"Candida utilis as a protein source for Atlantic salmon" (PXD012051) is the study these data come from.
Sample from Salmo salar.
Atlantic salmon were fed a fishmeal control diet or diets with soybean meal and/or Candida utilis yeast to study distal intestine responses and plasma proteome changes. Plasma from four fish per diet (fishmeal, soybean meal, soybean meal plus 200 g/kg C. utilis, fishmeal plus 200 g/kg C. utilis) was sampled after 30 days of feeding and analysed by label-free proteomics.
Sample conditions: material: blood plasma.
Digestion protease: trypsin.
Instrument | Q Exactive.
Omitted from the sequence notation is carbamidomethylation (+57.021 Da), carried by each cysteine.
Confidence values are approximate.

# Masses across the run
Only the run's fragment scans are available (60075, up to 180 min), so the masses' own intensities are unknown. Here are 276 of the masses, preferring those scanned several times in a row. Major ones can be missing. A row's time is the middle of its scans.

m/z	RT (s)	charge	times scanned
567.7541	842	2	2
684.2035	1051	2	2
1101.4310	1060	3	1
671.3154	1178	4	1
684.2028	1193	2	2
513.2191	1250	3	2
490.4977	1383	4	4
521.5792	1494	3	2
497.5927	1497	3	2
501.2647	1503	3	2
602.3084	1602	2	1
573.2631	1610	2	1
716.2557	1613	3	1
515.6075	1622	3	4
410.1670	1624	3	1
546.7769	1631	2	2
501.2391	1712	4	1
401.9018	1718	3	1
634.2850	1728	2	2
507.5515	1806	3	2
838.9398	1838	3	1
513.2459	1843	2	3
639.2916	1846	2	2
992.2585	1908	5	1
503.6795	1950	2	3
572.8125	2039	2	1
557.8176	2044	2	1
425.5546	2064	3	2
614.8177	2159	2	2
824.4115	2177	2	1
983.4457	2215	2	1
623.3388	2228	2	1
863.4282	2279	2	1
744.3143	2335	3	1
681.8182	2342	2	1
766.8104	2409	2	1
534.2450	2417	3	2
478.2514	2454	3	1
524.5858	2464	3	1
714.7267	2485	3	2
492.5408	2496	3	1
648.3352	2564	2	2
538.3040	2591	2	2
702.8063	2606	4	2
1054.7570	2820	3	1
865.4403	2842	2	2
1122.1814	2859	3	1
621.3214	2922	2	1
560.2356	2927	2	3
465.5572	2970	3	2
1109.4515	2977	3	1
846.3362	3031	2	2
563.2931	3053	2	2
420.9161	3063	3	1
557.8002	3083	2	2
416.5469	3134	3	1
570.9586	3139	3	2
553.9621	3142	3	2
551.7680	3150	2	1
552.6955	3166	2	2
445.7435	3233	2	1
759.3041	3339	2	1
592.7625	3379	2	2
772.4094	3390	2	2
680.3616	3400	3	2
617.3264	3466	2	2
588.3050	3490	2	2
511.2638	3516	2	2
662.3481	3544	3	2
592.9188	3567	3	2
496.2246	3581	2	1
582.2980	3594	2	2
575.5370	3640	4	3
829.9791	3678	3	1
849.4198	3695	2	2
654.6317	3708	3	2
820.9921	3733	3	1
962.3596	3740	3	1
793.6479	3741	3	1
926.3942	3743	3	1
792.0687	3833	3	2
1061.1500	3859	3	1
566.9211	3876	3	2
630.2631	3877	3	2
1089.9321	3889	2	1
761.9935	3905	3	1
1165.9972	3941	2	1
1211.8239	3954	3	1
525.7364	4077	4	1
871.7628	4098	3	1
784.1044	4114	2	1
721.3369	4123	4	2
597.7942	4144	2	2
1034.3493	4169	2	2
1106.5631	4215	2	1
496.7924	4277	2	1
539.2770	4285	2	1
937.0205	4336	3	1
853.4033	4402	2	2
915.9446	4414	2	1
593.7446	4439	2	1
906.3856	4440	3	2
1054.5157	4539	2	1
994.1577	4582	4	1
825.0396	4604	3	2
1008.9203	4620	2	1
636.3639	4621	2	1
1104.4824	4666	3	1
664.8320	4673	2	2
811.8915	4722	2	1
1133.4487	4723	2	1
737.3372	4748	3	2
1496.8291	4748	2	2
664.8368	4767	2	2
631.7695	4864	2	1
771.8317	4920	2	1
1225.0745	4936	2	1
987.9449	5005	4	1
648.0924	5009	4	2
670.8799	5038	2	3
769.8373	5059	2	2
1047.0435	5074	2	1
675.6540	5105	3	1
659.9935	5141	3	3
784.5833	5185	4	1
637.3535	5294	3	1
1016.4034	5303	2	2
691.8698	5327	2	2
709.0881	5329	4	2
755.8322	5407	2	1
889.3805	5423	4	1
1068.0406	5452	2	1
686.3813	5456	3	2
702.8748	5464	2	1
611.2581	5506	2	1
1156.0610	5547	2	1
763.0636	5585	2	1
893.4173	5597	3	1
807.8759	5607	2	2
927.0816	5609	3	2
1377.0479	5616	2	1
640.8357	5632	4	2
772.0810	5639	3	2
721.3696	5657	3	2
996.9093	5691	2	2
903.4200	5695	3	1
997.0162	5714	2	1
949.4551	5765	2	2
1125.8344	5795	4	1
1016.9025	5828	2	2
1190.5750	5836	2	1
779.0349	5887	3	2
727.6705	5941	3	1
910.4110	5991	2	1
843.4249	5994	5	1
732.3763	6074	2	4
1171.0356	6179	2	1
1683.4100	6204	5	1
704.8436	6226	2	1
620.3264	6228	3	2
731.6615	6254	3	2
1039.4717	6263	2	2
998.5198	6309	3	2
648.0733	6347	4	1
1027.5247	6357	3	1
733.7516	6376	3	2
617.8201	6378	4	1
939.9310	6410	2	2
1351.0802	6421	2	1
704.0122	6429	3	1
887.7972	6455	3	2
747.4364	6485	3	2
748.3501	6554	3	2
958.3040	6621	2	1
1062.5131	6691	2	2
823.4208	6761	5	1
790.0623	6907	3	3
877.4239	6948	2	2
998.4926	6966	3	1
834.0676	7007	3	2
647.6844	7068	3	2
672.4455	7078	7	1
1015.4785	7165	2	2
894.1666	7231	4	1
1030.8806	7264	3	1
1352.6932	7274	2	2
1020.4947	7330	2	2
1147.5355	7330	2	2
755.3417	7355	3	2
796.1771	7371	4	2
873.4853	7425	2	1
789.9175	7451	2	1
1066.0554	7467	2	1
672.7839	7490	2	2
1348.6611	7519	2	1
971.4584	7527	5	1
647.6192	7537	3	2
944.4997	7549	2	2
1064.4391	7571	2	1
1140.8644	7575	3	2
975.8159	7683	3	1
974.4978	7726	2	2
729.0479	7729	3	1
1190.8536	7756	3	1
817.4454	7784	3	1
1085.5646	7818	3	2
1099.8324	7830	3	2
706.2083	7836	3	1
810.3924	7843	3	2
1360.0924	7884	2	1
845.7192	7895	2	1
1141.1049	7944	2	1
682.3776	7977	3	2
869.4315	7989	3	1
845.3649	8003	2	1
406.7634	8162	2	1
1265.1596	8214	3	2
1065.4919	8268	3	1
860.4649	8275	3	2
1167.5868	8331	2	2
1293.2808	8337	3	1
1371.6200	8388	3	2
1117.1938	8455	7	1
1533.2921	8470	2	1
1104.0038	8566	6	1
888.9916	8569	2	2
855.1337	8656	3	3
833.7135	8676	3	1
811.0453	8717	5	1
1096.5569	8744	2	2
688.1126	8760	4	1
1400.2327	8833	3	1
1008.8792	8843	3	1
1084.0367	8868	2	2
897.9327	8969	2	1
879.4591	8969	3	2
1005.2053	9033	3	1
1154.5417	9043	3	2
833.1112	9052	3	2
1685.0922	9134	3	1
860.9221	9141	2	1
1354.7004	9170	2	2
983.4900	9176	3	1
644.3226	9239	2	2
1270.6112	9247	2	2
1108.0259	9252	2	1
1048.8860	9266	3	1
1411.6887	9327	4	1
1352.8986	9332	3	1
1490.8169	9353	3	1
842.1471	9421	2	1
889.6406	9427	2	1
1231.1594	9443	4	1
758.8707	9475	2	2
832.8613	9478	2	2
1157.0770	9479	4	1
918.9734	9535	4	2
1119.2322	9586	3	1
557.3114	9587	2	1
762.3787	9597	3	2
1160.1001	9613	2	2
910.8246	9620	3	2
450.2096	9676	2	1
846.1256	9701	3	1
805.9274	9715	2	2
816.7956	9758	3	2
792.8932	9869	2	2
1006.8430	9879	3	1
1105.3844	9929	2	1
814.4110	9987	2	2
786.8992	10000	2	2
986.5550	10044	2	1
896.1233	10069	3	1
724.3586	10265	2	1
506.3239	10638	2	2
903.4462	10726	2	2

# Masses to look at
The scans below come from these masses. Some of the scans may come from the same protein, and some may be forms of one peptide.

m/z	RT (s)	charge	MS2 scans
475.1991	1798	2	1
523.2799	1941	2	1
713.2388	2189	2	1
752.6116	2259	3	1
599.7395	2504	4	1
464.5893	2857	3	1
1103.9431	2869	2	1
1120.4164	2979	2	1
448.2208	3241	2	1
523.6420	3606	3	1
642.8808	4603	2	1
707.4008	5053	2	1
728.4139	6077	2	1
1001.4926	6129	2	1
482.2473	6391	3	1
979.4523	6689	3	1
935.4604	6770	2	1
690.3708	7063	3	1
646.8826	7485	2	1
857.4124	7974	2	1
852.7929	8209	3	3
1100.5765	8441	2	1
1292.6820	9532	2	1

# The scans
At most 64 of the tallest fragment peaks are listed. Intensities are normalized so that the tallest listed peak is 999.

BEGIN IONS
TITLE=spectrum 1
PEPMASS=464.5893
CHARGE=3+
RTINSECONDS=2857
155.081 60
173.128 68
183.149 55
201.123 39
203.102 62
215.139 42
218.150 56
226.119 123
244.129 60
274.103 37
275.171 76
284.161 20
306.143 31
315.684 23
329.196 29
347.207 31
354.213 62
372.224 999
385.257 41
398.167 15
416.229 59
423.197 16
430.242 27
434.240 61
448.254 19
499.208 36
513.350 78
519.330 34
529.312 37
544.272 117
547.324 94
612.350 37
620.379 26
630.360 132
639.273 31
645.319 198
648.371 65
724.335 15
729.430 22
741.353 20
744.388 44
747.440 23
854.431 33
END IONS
Explained peaks: y(2) +AK 218.150, y(3) +G 275.171, y(4) +P 372.224, y(5)²⁺ +D 244.129, y(6) +G 544.272, y(7) +T 645.319, y(8) +V 744.388, b(3) +KAF 347.207, b(4) +S 434.240, b(5) +L 547.324, b(6) +T 648.371, b(7) +V 747.440, y(2)-NH3 201.123, y(4)-H2O 354.213, b(3)-H2O 329.196, b(4)-H2O 416.229, b(5)-H2O 529.312, b(6)-H2O 630.360, b(6)-H2O²⁺ 315.684, b(7)-H2O 729.430, a(5) 519.330, a(6) 620.379, int. PG 155.081, int. LT 215.139, int. PGA 226.119, int. TGD 274.103, int. AFS 306.143
Proposed peptide: KAFSLTVTGDPGAK (99%)

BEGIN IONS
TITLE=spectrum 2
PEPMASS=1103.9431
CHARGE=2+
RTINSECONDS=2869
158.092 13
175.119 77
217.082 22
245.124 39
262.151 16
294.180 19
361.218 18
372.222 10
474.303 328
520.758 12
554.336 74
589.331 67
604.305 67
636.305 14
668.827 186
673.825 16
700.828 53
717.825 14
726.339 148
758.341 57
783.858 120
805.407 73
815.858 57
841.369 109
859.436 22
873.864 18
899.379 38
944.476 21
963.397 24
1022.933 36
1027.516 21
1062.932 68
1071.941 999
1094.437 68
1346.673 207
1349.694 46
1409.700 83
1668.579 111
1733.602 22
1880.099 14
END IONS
Explained peaks: y(1) +R 175.119, y(2) +S 262.151, y(3) +V 361.218, y(4) +I 474.303, y(5) +D 589.331, y(7) +SE 805.407, y(10)²⁺ +YM(+15.99)R 636.305, y(11)²⁺ +E 700.828, y(12)²⁺ +D 758.341, y(13)²⁺ +D 815.858, b(2) +SE 217.082, y(1)-NH3 158.092, y(2)-NH3 245.124, y(8)-NH3 944.476, y(10)-CH4SO²⁺ 604.305, y(11)-CH4SO²⁺ 668.827, y(12)-CH4SO²⁺ 726.339, y(13)-CH4SO²⁺ 783.858, b(14)-CH4SO 1668.579, precursor-H2O²⁺ 1094.437
Proposed peptide: SEEDDDDEYM(+15.99)RSEDIVSR as its M+1 isotope (99%)

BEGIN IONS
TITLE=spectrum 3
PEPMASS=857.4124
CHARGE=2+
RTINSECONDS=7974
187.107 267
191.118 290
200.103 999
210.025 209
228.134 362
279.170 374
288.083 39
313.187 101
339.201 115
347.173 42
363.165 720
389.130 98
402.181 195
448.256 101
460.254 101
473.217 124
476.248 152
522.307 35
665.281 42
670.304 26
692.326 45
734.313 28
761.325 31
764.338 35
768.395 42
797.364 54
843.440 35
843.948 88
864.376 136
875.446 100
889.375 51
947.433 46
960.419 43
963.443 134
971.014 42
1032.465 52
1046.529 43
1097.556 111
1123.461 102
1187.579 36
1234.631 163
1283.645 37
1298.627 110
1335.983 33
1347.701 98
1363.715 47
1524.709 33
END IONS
Explained peaks: y(2) +FL 279.170, b(2) +AQ 200.103, b(3) +Y 363.165, b(4) +I 476.248, b(6) +TD 692.326, b(8) +GD 864.376, b(9) +V 963.443, b(10) +C 1123.461, y(4)-H2O 460.254, a(4) 448.256, int. DGD 288.083, int. IQA 313.187, int. QAF 347.173, int. TDGD 389.130, int. CIQ 402.181, int. CIQA 473.217
Proposed peptide: AQYITDGDVCIQAFL (99%)

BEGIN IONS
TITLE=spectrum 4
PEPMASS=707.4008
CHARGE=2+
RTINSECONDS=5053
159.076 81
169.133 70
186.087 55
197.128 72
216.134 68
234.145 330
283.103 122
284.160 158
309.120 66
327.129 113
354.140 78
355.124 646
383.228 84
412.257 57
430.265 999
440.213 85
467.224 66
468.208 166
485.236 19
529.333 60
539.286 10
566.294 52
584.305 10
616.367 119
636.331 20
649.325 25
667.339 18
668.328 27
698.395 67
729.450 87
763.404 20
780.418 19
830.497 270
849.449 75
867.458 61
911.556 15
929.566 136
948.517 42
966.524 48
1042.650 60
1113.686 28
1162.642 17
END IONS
Explained peaks: y(2) +SK 234.145, y(4) +PV 430.265, y(5) +V 529.333, y(6) +S 616.367, y(7) +L 729.450, y(8) +T 830.497, y(9) +V 929.566, y(10) +L 1042.650, y(11) +A 1113.686, b(2) +QG 186.087, b(5) +N(+0.98)AL 485.236, b(6) +V 584.305, y(2)-H2O 216.134, y(4)-H2O 412.257, y(9)-H2O 911.556, b(3)-H2O 283.103, b(4)-H2O 354.140, b(4)-NH3 355.124, b(5)-H2O 467.224, b(5)-NH3 468.208, b(6)-H2O 566.294, b(7)-H2O 667.339, b(7)-NH3 668.328, b(8)-H2O 780.418, b(9)-H2O 867.458, b(10)-H2O 966.524, b(12)-H2O 1162.642, precursor-H2O²⁺ 698.395, int. VP-CO 169.133, int. VP 197.128, int. SVP 284.160, int. SVPV 383.228
Proposed peptide: QGN(+0.98)ALVTLSVPVSK (98%)

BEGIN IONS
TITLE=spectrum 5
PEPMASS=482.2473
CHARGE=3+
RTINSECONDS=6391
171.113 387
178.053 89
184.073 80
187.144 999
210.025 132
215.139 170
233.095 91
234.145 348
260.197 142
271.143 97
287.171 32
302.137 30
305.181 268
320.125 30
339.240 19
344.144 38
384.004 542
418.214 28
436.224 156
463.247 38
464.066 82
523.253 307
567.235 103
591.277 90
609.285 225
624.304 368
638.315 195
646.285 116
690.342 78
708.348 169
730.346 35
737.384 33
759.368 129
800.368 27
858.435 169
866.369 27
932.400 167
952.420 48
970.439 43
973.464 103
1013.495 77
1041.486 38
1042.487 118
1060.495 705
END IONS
Explained peaks: y(2) +SK 234.145, y(3) +A 305.181, y(4) +M 436.224, y(5) +S 523.253, y(6) +T 624.304, y(7) +I 737.384, y(9) +D(+21.98)V 973.464, y(10) +S 1060.495, b(2) +AV 171.113, b(6) 609.285, b(7) +V 708.348, y(3)-H2O 287.171, y(4)-H2O 418.214, y(10)-H2O 1042.487, b(6)-H2O 591.277, b(7)-H2O 690.342, int. TI-CO 187.144, int. TI 215.139, int. TSM 320.125
Proposed peptide: AVTISDVITSMASK with a sodium ion in place of a proton (+21.982 Da) (unlocalised) (90%)

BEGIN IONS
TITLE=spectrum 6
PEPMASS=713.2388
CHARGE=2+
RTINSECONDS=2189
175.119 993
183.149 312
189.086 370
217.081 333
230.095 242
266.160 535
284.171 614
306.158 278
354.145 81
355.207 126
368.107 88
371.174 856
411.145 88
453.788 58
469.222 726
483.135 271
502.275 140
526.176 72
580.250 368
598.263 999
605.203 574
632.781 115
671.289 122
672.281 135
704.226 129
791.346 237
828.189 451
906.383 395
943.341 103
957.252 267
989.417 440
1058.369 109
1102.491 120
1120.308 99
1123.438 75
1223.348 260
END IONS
Explained peaks: y(1) +R 175.119, y(2) +M 306.158, y(3) +Y 469.222, y(4) +E 598.263, y(7) +DDD 943.341, y(8) +D 1058.369, y(9)²⁺ +E(+21.98) 605.203, b(2) +SE 217.081, b(3) +E(+21.98) 368.107, b(4) +D 483.135, b(8) 957.252, b(9) +Y 1120.308, y(4)-H2O 580.250, a(2) 189.086, precursor-H2O²⁺ 704.226
Proposed peptide: SEEDDDDEYMR plus a sodium ion in place of a proton (+21.982 Da), site not determined (90%)

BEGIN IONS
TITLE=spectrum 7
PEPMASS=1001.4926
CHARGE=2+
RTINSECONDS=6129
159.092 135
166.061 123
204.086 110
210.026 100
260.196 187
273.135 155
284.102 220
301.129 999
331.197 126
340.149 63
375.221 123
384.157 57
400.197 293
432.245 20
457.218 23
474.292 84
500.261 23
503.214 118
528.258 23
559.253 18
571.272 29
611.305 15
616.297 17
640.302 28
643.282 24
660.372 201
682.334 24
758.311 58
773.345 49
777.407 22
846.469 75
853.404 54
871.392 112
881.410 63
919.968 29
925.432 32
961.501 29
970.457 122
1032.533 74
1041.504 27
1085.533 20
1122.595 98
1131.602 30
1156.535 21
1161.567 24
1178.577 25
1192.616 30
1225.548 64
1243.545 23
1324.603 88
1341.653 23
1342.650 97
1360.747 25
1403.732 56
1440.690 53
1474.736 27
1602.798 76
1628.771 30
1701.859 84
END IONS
Explained peaks: y(2) +IK 260.196, y(3) +D 375.221, y(4) +V 474.292, y(5) +W 660.372, y(7) +SV 846.469, y(8) +D 961.501, y(9) +A 1032.533, y(10) +V 1131.602, y(13) +DDL 1474.736, y(15) +GA 1602.798, y(16) +V 1701.859, y(17)²⁺ +H 919.968, b(2) +YH 301.129, b(3) +V 400.197, b(4) +G 457.218, b(5) +A 528.258, b(6) +D 643.282, b(7) +D 758.311, b(8) +L 871.392, b(9) +V 970.457, b(10) +A 1041.504, b(11) +D 1156.535, b(12) +S 1243.545, b(12)-H2O 1225.548, b(13)-H2O 1324.603, a(2) 273.135, a(5) 500.261, imm(W) 159.092
Proposed peptide: YHVGADDLVADSVWVDIK (90%)

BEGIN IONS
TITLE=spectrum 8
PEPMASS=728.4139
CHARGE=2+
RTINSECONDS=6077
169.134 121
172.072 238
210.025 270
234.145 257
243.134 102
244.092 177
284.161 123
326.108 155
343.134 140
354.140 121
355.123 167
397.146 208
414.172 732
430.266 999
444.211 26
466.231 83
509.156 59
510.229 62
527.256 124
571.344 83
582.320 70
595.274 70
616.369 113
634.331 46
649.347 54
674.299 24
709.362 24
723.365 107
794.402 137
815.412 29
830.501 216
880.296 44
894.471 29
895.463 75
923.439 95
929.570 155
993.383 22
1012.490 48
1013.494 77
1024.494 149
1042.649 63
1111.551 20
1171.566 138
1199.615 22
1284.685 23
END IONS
Against scan 4, this peptide measures about 42.03 Da heavier. The peaks in common include scan 4's y(2), y(4), y(6), y(8), y(9) and y(10). Moved by the same mass: scan 4's b(5) to 527.256.
Explained peaks: y(2) +SK 234.145, y(4) +PV 430.266, y(6) +SV 616.369, y(8) +TL 830.501, y(9) +V 929.570, y(10) +L 1042.649, b(1) +(+43.01)-Q 172.072, b(3) +GN 343.134, b(4) +A 414.172, b(5) +L 527.256, b(3)-NH3 326.108, b(4)-NH3 397.146, b(5)-NH3 510.229, b(7)-H2O 709.362, int. SVP 284.161
Proposed peptide: (+43.01)-QGNALVTLSVPVSK (90%)

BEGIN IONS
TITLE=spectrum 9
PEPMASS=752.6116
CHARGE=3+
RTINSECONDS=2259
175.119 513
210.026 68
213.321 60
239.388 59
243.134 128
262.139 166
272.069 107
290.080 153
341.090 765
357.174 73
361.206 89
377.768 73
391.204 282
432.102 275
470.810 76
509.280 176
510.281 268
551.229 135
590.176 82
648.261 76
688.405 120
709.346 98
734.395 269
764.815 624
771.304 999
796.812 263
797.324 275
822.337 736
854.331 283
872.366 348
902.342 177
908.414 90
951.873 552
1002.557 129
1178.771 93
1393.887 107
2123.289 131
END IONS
Explained peaks: y(1) +R 175.119, y(4) +TCD 551.229, y(6) +GY 771.304, y(7) +M 902.342, y(13)²⁺ 796.812, y(14)²⁺ +D 854.331, b(2) +EC 290.080, y(13)-CH4SO²⁺ 764.815, b(2)-H2O 272.069, b(3)-H2O 432.102
Proposed peptide: ECCVDGM(+15.99)RDNTMGYTCDR (85%)

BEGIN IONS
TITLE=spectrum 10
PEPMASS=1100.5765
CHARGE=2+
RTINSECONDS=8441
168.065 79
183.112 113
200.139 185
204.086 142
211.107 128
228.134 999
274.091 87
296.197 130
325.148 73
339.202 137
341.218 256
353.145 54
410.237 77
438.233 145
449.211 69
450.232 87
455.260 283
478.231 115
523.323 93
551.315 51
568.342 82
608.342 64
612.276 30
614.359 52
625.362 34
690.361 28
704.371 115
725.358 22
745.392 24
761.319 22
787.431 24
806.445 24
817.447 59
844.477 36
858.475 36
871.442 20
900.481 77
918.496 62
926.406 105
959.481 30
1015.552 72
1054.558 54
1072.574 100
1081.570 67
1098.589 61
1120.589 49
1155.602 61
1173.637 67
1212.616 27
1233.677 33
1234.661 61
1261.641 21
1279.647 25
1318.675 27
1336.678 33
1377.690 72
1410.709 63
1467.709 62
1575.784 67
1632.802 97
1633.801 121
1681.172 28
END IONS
Explained peaks: y(7) 926.406, y(11) 1377.690, y(13) +PT 1575.784, y(14) +G 1632.802, b(2) +IN 228.134, b(3) +L 341.218, b(4) +N 455.260, b(5) +L 568.342, b(6) +G 625.362, b(2)-NH3 211.107, b(4)-NH3 438.233, b(5)-NH3 551.315, b(6)-NH3 608.342, b(8)-NH3 806.445, a(2) 200.139, int. PIQ 339.202, int. PIQIHD 704.371, y(14) M+1 1633.801
Proposed peptide: INLNLGPTPIQIHDLTYMF (90%)

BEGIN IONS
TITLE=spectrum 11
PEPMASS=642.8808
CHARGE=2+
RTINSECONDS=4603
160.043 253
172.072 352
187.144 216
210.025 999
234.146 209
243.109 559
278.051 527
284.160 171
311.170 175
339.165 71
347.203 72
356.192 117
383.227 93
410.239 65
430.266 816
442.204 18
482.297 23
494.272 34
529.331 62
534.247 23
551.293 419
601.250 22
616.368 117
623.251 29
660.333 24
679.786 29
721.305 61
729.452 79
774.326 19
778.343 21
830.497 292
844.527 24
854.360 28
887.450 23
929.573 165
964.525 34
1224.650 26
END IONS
Against scan 4, the neutral mass is about 129.04 Da lighter. Shared peaks include scan 4's y(2), y(4), y(5), y(6), y(7), y(8) and y(9). Moved by the same mass: that scan's b(5) to 356.192 (b(4) here).
Explained peaks: y(2) +SK 234.146, y(4) +PV 430.266, y(5) +V 529.331, y(6) +S 616.368, y(7) +L 729.452, y(8) +T 830.497, y(9) +V 929.573, b(2) +GN 172.072, b(3) +A 243.109, b(4) +L 356.192, b(4)-NH3 339.165, int. SVP 284.160, int. SVPV 383.227
Proposed peptide: GNALVTLSVPVSK (99%)

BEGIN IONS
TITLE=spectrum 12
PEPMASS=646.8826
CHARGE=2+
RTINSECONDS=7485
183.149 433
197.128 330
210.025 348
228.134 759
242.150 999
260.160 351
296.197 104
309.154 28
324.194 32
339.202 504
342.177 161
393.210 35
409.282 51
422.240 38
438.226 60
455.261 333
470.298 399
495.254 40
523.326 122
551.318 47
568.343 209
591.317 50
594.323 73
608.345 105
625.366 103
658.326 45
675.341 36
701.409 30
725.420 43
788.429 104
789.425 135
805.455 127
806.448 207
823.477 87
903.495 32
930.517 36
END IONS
Against scan 10, the neutral mass is about 907.39 Da lighter. The peaks in common include scan 10's b(2), b(4), b(5) and b(6). Moved by the same mass: that scan's y(11) to 470.298 (y(4) here), y(14) to 725.420 (y(7) here).
Explained peaks: y(2) +QI 260.160, y(4) +PI 470.298, y(7) +GPT 725.420, b(2) +IN 228.134, b(4) +LN 455.261, b(5) +L 568.343, b(6) +G 625.366, y(2)-H2O 242.150, b(3)-NH3 324.194, b(5)-NH3 551.318, b(6)-NH3 608.345, b(8)-H2O 805.455, b(9)-NH3 903.495, int. PIQ 339.202, int. NLN 342.177
Proposed peptide: INLNLGPTPIQI (99%)

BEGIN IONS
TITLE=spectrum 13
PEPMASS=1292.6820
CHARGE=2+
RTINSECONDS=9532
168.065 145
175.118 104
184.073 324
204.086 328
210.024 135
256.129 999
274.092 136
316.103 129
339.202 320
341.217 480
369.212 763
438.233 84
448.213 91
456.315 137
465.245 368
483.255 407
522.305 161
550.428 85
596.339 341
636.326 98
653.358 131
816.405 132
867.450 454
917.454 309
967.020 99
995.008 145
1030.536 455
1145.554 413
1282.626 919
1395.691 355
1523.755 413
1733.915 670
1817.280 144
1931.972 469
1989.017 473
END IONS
Explained peaks: y(1) +R 175.118, y(4) +FLS 522.305, y(6) +YM 816.405, y(7) +T 917.454, y(8) +L 1030.536, y(9) +D 1145.554, y(10) +H 1282.626, y(11) +I 1395.691, y(12) +Q 1523.755, y(14) +PI 1733.915, y(14)²⁺ 867.450, y(16) +PT 1931.972, y(17) +G 1989.017, y(17)²⁺ 995.008, b(2) +(+27.99)-IN 256.129, b(3) +L 369.212, b(4) +N 483.255, b(5) +L 596.339, b(6) +G 653.358, b(4)-H2O 465.245, b(6)-NH3 636.326, a(3) 341.217, int. PIQ 339.202
Proposed peptide: (+27.99)-INLNLGPTPIQIHDLTYMFLSR (90%)

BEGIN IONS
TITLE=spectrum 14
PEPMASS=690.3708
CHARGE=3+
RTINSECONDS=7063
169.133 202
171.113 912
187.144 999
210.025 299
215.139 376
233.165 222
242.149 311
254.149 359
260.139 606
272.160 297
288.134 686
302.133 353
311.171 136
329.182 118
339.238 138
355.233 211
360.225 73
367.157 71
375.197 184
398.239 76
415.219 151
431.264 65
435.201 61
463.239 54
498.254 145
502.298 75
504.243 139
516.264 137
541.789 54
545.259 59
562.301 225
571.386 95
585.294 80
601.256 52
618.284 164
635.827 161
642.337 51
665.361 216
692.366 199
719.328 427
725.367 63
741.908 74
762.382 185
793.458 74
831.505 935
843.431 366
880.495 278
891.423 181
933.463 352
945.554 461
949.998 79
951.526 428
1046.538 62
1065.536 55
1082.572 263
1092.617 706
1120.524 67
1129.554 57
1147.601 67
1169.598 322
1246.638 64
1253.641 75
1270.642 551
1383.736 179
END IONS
Explained peaks: y(5) 502.298, y(6) +Y 665.361, y(7) +K 793.458, y(8) +S 880.495, y(9) +A 951.526, y(10) +M 1082.572, y(10)²⁺ 541.789, y(11) +S 1169.598, y(11)²⁺ 585.294, y(12) +T 1270.642, y(12)²⁺ 635.827, y(13) +I 1383.736, y(13)²⁺ 692.366, y(14)²⁺ +V 741.908, y(18)²⁺ 949.998, b(2) +AV 171.113, b(3) +T 272.160, y(10)-NH3 1065.536, y(12)-NH3 1253.641, b(3)-H2O 254.149, int. GLA 242.149, int. SDV 302.133, int. ISDV 415.219
Proposed peptide: AVTISDVITSMASKYNGLAK (99%)
Apparently also in the isolation window: TWFNPYGLIIR, charge 2, m/z 690.38; its peaks: b(2) 288.134, b(3) 435.201, y(7) 831.505, y(8) 945.554, y(9) 1092.617

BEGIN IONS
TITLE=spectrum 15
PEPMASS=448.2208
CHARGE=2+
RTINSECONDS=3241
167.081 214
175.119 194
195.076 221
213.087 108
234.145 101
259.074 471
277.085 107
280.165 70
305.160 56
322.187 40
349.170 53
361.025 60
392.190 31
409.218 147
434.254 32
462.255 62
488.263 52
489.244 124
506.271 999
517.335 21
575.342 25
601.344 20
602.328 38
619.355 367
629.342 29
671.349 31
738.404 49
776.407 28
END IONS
Explained peaks: y(1) +R 175.119, y(2) +F 322.187, y(3) +S 409.218, y(4) +P 506.271, y(5) +L 619.355, b(2) +EM(+15.99) 277.085, y(2)-NH3 305.160, y(3)-NH3 392.190, y(4)-H2O 488.263, y(4)-NH3 489.244, y(5)-H2O 601.344, y(5)-NH3 602.328, b(2)-CH4SO 213.087, b(2)-H2O 259.074
Proposed peptide: EM(+15.99)LPSFR (99%)

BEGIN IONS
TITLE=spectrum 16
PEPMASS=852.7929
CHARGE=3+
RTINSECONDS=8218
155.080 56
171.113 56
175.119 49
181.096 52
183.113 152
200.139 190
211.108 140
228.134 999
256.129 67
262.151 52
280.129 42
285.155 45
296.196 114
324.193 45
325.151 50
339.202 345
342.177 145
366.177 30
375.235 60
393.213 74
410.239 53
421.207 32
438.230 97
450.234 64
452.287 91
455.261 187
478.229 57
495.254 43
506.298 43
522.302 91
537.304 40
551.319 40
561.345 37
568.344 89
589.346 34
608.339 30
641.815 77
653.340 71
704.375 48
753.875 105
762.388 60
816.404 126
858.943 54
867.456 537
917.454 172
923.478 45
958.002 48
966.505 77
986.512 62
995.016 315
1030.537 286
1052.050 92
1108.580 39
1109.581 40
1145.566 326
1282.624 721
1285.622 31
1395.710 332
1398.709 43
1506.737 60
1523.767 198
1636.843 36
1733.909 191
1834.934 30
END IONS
Compared with scan 13, this peptide measures about 27.99 Da lighter. Recurring here: that scan's y(8), y(9), y(10), y(11), y(12), y(14), y(14)²⁺ and y(17)²⁺. Shifted by that mass: scan 13's b(2) to 228.134, b(4) to 455.261, b(5) to 568.344.
Explained peaks: y(1) +R 175.119, y(2) +S 262.151, y(3) +L 375.235, y(4) +F 522.302, y(5) +M 653.340, y(6) +Y 816.404, y(7) +T 917.454, y(8) +L 1030.537, y(9) +D 1145.566, y(10) +H 1282.624, y(10)²⁺ 641.815, y(11) +I 1395.710, y(12) +Q 1523.767, y(12)²⁺ 762.388, y(13) +I 1636.843, y(14) +P 1733.909, y(14)²⁺ 867.456, y(15) +T 1834.934, y(16)²⁺ +P 966.505, y(17)²⁺ +G 995.016, y(19)²⁺ +NL 1108.580, b(2) +IN 228.134, b(4) +LN 455.261, b(5) +L 568.344, y(12)-NH3 1506.737, y(12)-NH3²⁺ 753.875, y(14)-NH3²⁺ 858.943, b(2)-NH3 211.108, b(3)-NH3 324.193, b(4)-NH3 438.230, b(5)-NH3 551.319, b(6)-NH3 608.339, a(2) 200.139, int. GP 155.080, int. LG 171.113, int. GPT 256.129, int. NLG 285.155, int. PIQ 339.202, int. NLN 342.177, int. IHD 366.177, int. PIQI 452.287, int. PTPIQ 537.304, int. PIQIH 589.346, int. PIQIHD 704.375
Proposed peptide: INLNLGPTPIQIHDLTYMFLSR (99%)

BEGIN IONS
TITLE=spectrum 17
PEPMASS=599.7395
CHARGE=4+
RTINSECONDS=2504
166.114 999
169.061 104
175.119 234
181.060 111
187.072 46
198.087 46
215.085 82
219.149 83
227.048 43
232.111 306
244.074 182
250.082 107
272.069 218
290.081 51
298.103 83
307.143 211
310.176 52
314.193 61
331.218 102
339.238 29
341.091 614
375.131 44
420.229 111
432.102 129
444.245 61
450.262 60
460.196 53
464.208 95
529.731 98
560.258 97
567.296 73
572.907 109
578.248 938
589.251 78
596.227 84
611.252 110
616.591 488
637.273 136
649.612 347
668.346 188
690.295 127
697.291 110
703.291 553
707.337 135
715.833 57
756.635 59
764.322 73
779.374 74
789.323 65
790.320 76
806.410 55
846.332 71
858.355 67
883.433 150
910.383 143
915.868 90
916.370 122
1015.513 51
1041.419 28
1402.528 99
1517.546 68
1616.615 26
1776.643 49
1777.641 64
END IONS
Explained peaks: y(1) +R 175.119, y(2) +R 331.218, y(2)²⁺ 166.114, y(7)²⁺ 464.208, y(8)²⁺ +M 529.731, y(10)²⁺ +NT 637.273, y(14)³⁺ 578.248, y(15)³⁺ +D 616.591, y(16)³⁺ +V 649.612, b(2) +EC 290.081, y(2)-NH3 314.193, y(4)-NH3 589.251, y(5)-NH3 690.295, y(7)-NH3 910.383, y(8)-NH3 1041.419, y(12)-NH3²⁺ 764.322, y(14)-NH3²⁺ 858.355, y(15)-NH3²⁺ 915.868, b(2)-H2O 272.069, b(3)-H2O 432.102, int. CVD 375.131, int. DGMR 460.196, y(15)-NH3²⁺ M+1 916.370
Proposed peptide: ECCVDGMRDNTMGYTCDRR (99%)

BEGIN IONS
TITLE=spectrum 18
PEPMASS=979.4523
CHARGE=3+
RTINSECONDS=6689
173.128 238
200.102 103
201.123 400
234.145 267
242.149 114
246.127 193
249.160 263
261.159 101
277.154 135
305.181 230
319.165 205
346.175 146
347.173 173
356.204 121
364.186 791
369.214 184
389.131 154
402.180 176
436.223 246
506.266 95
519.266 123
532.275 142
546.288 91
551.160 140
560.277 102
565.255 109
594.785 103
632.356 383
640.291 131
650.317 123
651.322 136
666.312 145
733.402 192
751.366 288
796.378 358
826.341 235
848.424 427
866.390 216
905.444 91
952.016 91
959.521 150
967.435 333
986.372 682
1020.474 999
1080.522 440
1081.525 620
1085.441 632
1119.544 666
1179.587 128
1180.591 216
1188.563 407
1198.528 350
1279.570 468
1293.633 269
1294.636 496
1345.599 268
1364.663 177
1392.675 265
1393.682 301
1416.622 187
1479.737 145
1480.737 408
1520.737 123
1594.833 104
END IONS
Explained peaks: y(2) +SK 234.145, y(3) +A 305.181, y(4) +M 436.223, y(6) +TE 666.312, y(7) +C 826.341, y(8) +C 986.372, y(9) +V 1085.441, y(10) +L 1198.528, y(11) +F 1345.599, y(12) +A 1416.622, b(3) +RAQ 356.204, b(4) +Y 519.266, b(5) +I 632.356, b(6) +T 733.402, b(7) +D 848.424, b(8) +G 905.444, b(9) +D 1020.474, b(10) +V 1119.544, b(10)²⁺ 560.277, b(11) +C 1279.570, b(11)²⁺ 640.291, b(12) +I 1392.675, b(14)²⁺ +QA 796.378, a(12) 1364.663, int. AQ 200.102, int. IQ 242.149, int. YI-CO 249.160, int. FL 261.159, int. YI 277.154, int. QAF 347.173, int. TDGD 389.131, int. CIQ 402.180, int. CCTE 551.160, b(12) M+1 1393.682
Proposed peptide: RAQYITDGDVCIQAFLVCCTEMASK (99%)
Apparently also in the isolation window: SLYISVNVLTDTGSEMVK, charge 2, m/z 978.50; its peaks: b(2) 201.123, b(3) 364.186, y(4) 506.266, y(6) 650.317, y(7) 751.366, y(8) 866.390, y(9) 967.435, y(10) 1080.522, y(11) 1179.587, y(12) 1293.633, y(14) 1479.737

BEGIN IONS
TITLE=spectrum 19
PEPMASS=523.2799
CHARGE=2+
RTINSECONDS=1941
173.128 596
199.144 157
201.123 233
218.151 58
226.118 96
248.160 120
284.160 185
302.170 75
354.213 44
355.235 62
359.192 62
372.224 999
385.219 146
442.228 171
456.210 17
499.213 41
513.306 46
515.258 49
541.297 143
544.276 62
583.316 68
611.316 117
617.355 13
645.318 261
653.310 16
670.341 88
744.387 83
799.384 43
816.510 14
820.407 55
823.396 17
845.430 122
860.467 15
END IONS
Against scan 1, the neutral mass is about 346.20 Da lighter. Recurring here: scan 1's y(2), y(4), y(6), y(7) and y(8). Moved by the same mass: scan 1's b(5) to 201.123 (b(2) here), b(6) to 302.170 (b(3) here).
Explained peaks: y(2) +AK 218.151, y(4) +PG 372.224, y(6) +GD 544.276, y(7) +T 645.318, y(8) +V 744.387, y(9) +T 845.430, b(2) +SL 201.123, b(3) +T 302.170, y(4)-H2O 354.213, b(3)-H2O 284.160, b(6)-H2O 541.297, a(2) 173.128, int. PGA 226.118, int. TVTG 359.192
Proposed peptide: SLTVTGDPGAK (99%)

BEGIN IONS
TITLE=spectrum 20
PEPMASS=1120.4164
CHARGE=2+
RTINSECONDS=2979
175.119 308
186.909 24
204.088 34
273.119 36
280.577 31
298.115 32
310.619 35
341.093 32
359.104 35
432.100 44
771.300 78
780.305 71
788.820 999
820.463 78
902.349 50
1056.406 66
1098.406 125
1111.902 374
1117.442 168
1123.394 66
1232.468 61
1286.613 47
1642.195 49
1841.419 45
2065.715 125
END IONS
Against scan 9, this peptide measures about 15.99 Da lighter. The peaks in common include that scan's y(1) and y(7). Shifted by that mass, divided by the ion's charge: scan 9's y(13)²⁺ to 788.820.
Explained peaks: y(1) +R 175.119, y(7) 902.349, y(9) +NT 1117.442, y(10) +D 1232.468, y(13)²⁺ +GMR 788.820, b(9) 1123.394, b(17) 2065.715, y(2)-NH3 273.119, y(13)-NH3²⁺ 780.305, b(3)-H2O 432.100, precursor-NH3²⁺ 1111.902
Proposed peptide: ECCVDGMRDNTMGYTCDR (90%)

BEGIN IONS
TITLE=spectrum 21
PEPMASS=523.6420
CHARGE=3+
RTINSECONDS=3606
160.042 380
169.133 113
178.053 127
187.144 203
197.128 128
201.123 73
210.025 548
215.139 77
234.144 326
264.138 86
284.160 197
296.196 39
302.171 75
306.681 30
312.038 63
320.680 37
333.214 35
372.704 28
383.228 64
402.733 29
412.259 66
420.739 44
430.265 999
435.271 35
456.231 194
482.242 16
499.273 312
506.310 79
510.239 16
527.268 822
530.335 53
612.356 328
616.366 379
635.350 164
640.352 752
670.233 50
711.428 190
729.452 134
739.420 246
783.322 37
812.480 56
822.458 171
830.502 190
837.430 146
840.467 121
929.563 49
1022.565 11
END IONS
Against scan 11, this peptide measures about 284.16 Da heavier. The peaks in common include that scan's y(2), y(4), y(6), y(7), y(8) and y(9). Moved by the same mass: scan 11's b(2) to 456.231 (b(4) here), b(3) to 527.268 (b(5) here), b(4) to 640.352 (b(6) here).
Explained peaks: y(2) +SK 234.144, y(3) +V 333.214, y(4) +P 430.265, y(6) +SV 616.366, y(7) +L 729.452, y(8) +T 830.502, y(9) +V 929.563, b(4) 456.231, b(5) +A 527.268, b(5)²⁺ 264.138, b(6) +L 640.352, b(6)²⁺ 320.680, b(7) +V 739.420, b(8) +T 840.467, b(8)²⁺ 420.739, y(4)-H2O 412.259, y(8)-H2O 812.480, b(5)-NH3 510.239, b(8)-H2O 822.458, b(10)-H2O 1022.565, a(5) 499.273, a(6) 612.356, a(7) 711.428, int. VP-CO 169.133, int. TL-CO 187.144, int. VP 197.128, int. VT 201.123, int. TL 215.139, int. SVP 284.160, int. VPV 296.196, int. TLS 302.171, int. SVPV 383.228
Proposed peptide: RQGNALVTLSVPVSK (99%)

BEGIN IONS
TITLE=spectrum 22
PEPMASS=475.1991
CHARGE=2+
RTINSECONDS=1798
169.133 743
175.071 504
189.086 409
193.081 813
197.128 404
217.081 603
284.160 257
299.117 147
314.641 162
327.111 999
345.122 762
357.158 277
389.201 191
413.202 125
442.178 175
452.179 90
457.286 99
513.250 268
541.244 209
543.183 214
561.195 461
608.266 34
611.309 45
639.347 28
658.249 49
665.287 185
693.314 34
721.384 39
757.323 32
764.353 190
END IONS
Explained peaks: y(2) +SS 193.081, y(4) +PV 389.201, b(2) +TD 217.081, b(5) +PSC 561.195, b(6) +P 658.249, b(7) +V 757.323, y(2)-H2O 175.071, b(5)-H2O 543.183, a(2) 189.086, int. PVS 284.160, int. PSC-H2O 327.111, int. PSC 345.122, int. CPV 357.158, int. PSCP 442.178, int. PSCPV 541.244
Proposed peptide: TDPSCPVSS (98%)

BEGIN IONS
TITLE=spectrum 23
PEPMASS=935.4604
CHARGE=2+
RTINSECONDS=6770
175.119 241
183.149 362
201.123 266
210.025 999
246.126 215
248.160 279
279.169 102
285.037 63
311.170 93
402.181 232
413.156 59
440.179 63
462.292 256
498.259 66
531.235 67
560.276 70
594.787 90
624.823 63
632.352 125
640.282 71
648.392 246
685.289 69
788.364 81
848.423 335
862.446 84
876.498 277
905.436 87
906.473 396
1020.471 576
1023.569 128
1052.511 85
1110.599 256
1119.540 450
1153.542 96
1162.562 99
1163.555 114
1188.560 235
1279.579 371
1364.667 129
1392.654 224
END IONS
Against scan 3, the neutral mass is about 156.10 Da heavier. The peaks in common include that scan's y(2). Moved by the same mass: that scan's b(4) to 632.352 (b(5) here), b(6) to 848.423 (b(7) here), b(8) to 1020.471 (b(9) here), b(9) to 1119.540 (b(10) here), b(10) to 1279.579 (b(11) here).
Explained peaks: y(2) +FL 279.169, b(5) 632.352, b(7) +TD 848.423, b(8) +G 905.436, b(9) +D 1020.471, b(10) +V 1119.540, b(10)²⁺ 560.276, b(11) +C 1279.579, b(11)²⁺ 640.282, b(12) +I 1392.654, int. CIQ 402.181
Proposed peptide: RAQYITDGDVCIQAFL (99%)

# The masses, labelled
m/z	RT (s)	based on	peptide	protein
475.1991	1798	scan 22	TDPSCPVSS	Complement C3 (A0A1S3QRL5)
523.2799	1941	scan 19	SLTVTGDPGAK	Complement C3 (A0A1S3QRL5)
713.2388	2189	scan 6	SEEDDDDEYMR + a sodium ion in place of a proton (+21.982 Da) (site open)	Complement C3 (A0A1S3QRL5)
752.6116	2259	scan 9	ECCVDGM(+15.99)RDNTMGYTCDR	Complement C3 (A0A1S3QRL5)
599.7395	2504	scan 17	ECCVDGMRDNTMGYTCDRR	Complement C3 (A0A1S3QRL5)
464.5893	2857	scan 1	KAFSLTVTGDPGAK	Complement C3 (A0A1S3QRL5)
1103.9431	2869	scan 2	SEEDDDDEYM(+15.99)RSEDIVSR as its M+1 isotope	Complement C3 (A0A1S3QRL5)
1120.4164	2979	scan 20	ECCVDGMRDNTMGYTCDR	Complement C3 (A0A1S3QRL5)
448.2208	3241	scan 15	EM(+15.99)LPSFR	Complement C3 (A0A1S3QRL5)
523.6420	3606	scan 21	RQGNALVTLSVPVSK	Complement C3 (A0A1S3QRL5)
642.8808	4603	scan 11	GNALVTLSVPVSK	Complement C3 (A0A1S3QRL5)
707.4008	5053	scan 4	QGN(+0.98)ALVTLSVPVSK	Complement C3 (A0A1S3QRL5)
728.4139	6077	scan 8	(+43.01)-QGNALVTLSVPVSK	Complement C3 (A0A1S3QRL5)
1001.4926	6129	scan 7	YHVGADDLVADSVWVDIK	Complement C3 (A0A1S3QRL5)
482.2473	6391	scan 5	AVTISDVITSMASK with a sodium ion in place of a proton (+21.982 Da) (unlocalised)	Complement C3 (A0A1S3QRL5)
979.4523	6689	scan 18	RAQYITDGDVCIQAFLVCCTEMASK	Complement C3 (A0A1S3QRL5)
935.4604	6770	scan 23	RAQYITDGDVCIQAFL	Complement C3 (A0A1S3QRL5)
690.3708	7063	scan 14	AVTISDVITSMASKYNGLAK	Complement C3 (A0A1S3QRL5)
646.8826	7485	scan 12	INLNLGPTPIQI	Complement C3 (A0A1S3QRL5)
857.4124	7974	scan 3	AQYITDGDVCIQAFL	Complement C3 (A0A1S3QRL5)
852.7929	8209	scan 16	INLNLGPTPIQIHDLTYMFLSR	Complement C3 (A0A1S3QRL5)
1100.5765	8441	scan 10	INLNLGPTPIQIHDLTYMF	Complement C3 (A0A1S3QRL5)
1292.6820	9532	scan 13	(+27.99)-INLNLGPTPIQIHDLTYMFLSR	Complement C3 (A0A1S3QRL5)

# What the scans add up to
- Scans 1, 2, 3, 4, 5, 6, 7, 8, 9, 10, 11, 12, 13, 14, 15, 16, 17, 18, 19, 20, 21, 22 and 23: 20 peptides of Complement C3 (LOC106595495, A0A1S3QRL5). These scans cover residues 483-504, 515-536, 541-558, 580-593, 659-667, 672-734 and 748-765 of its 1664 residues.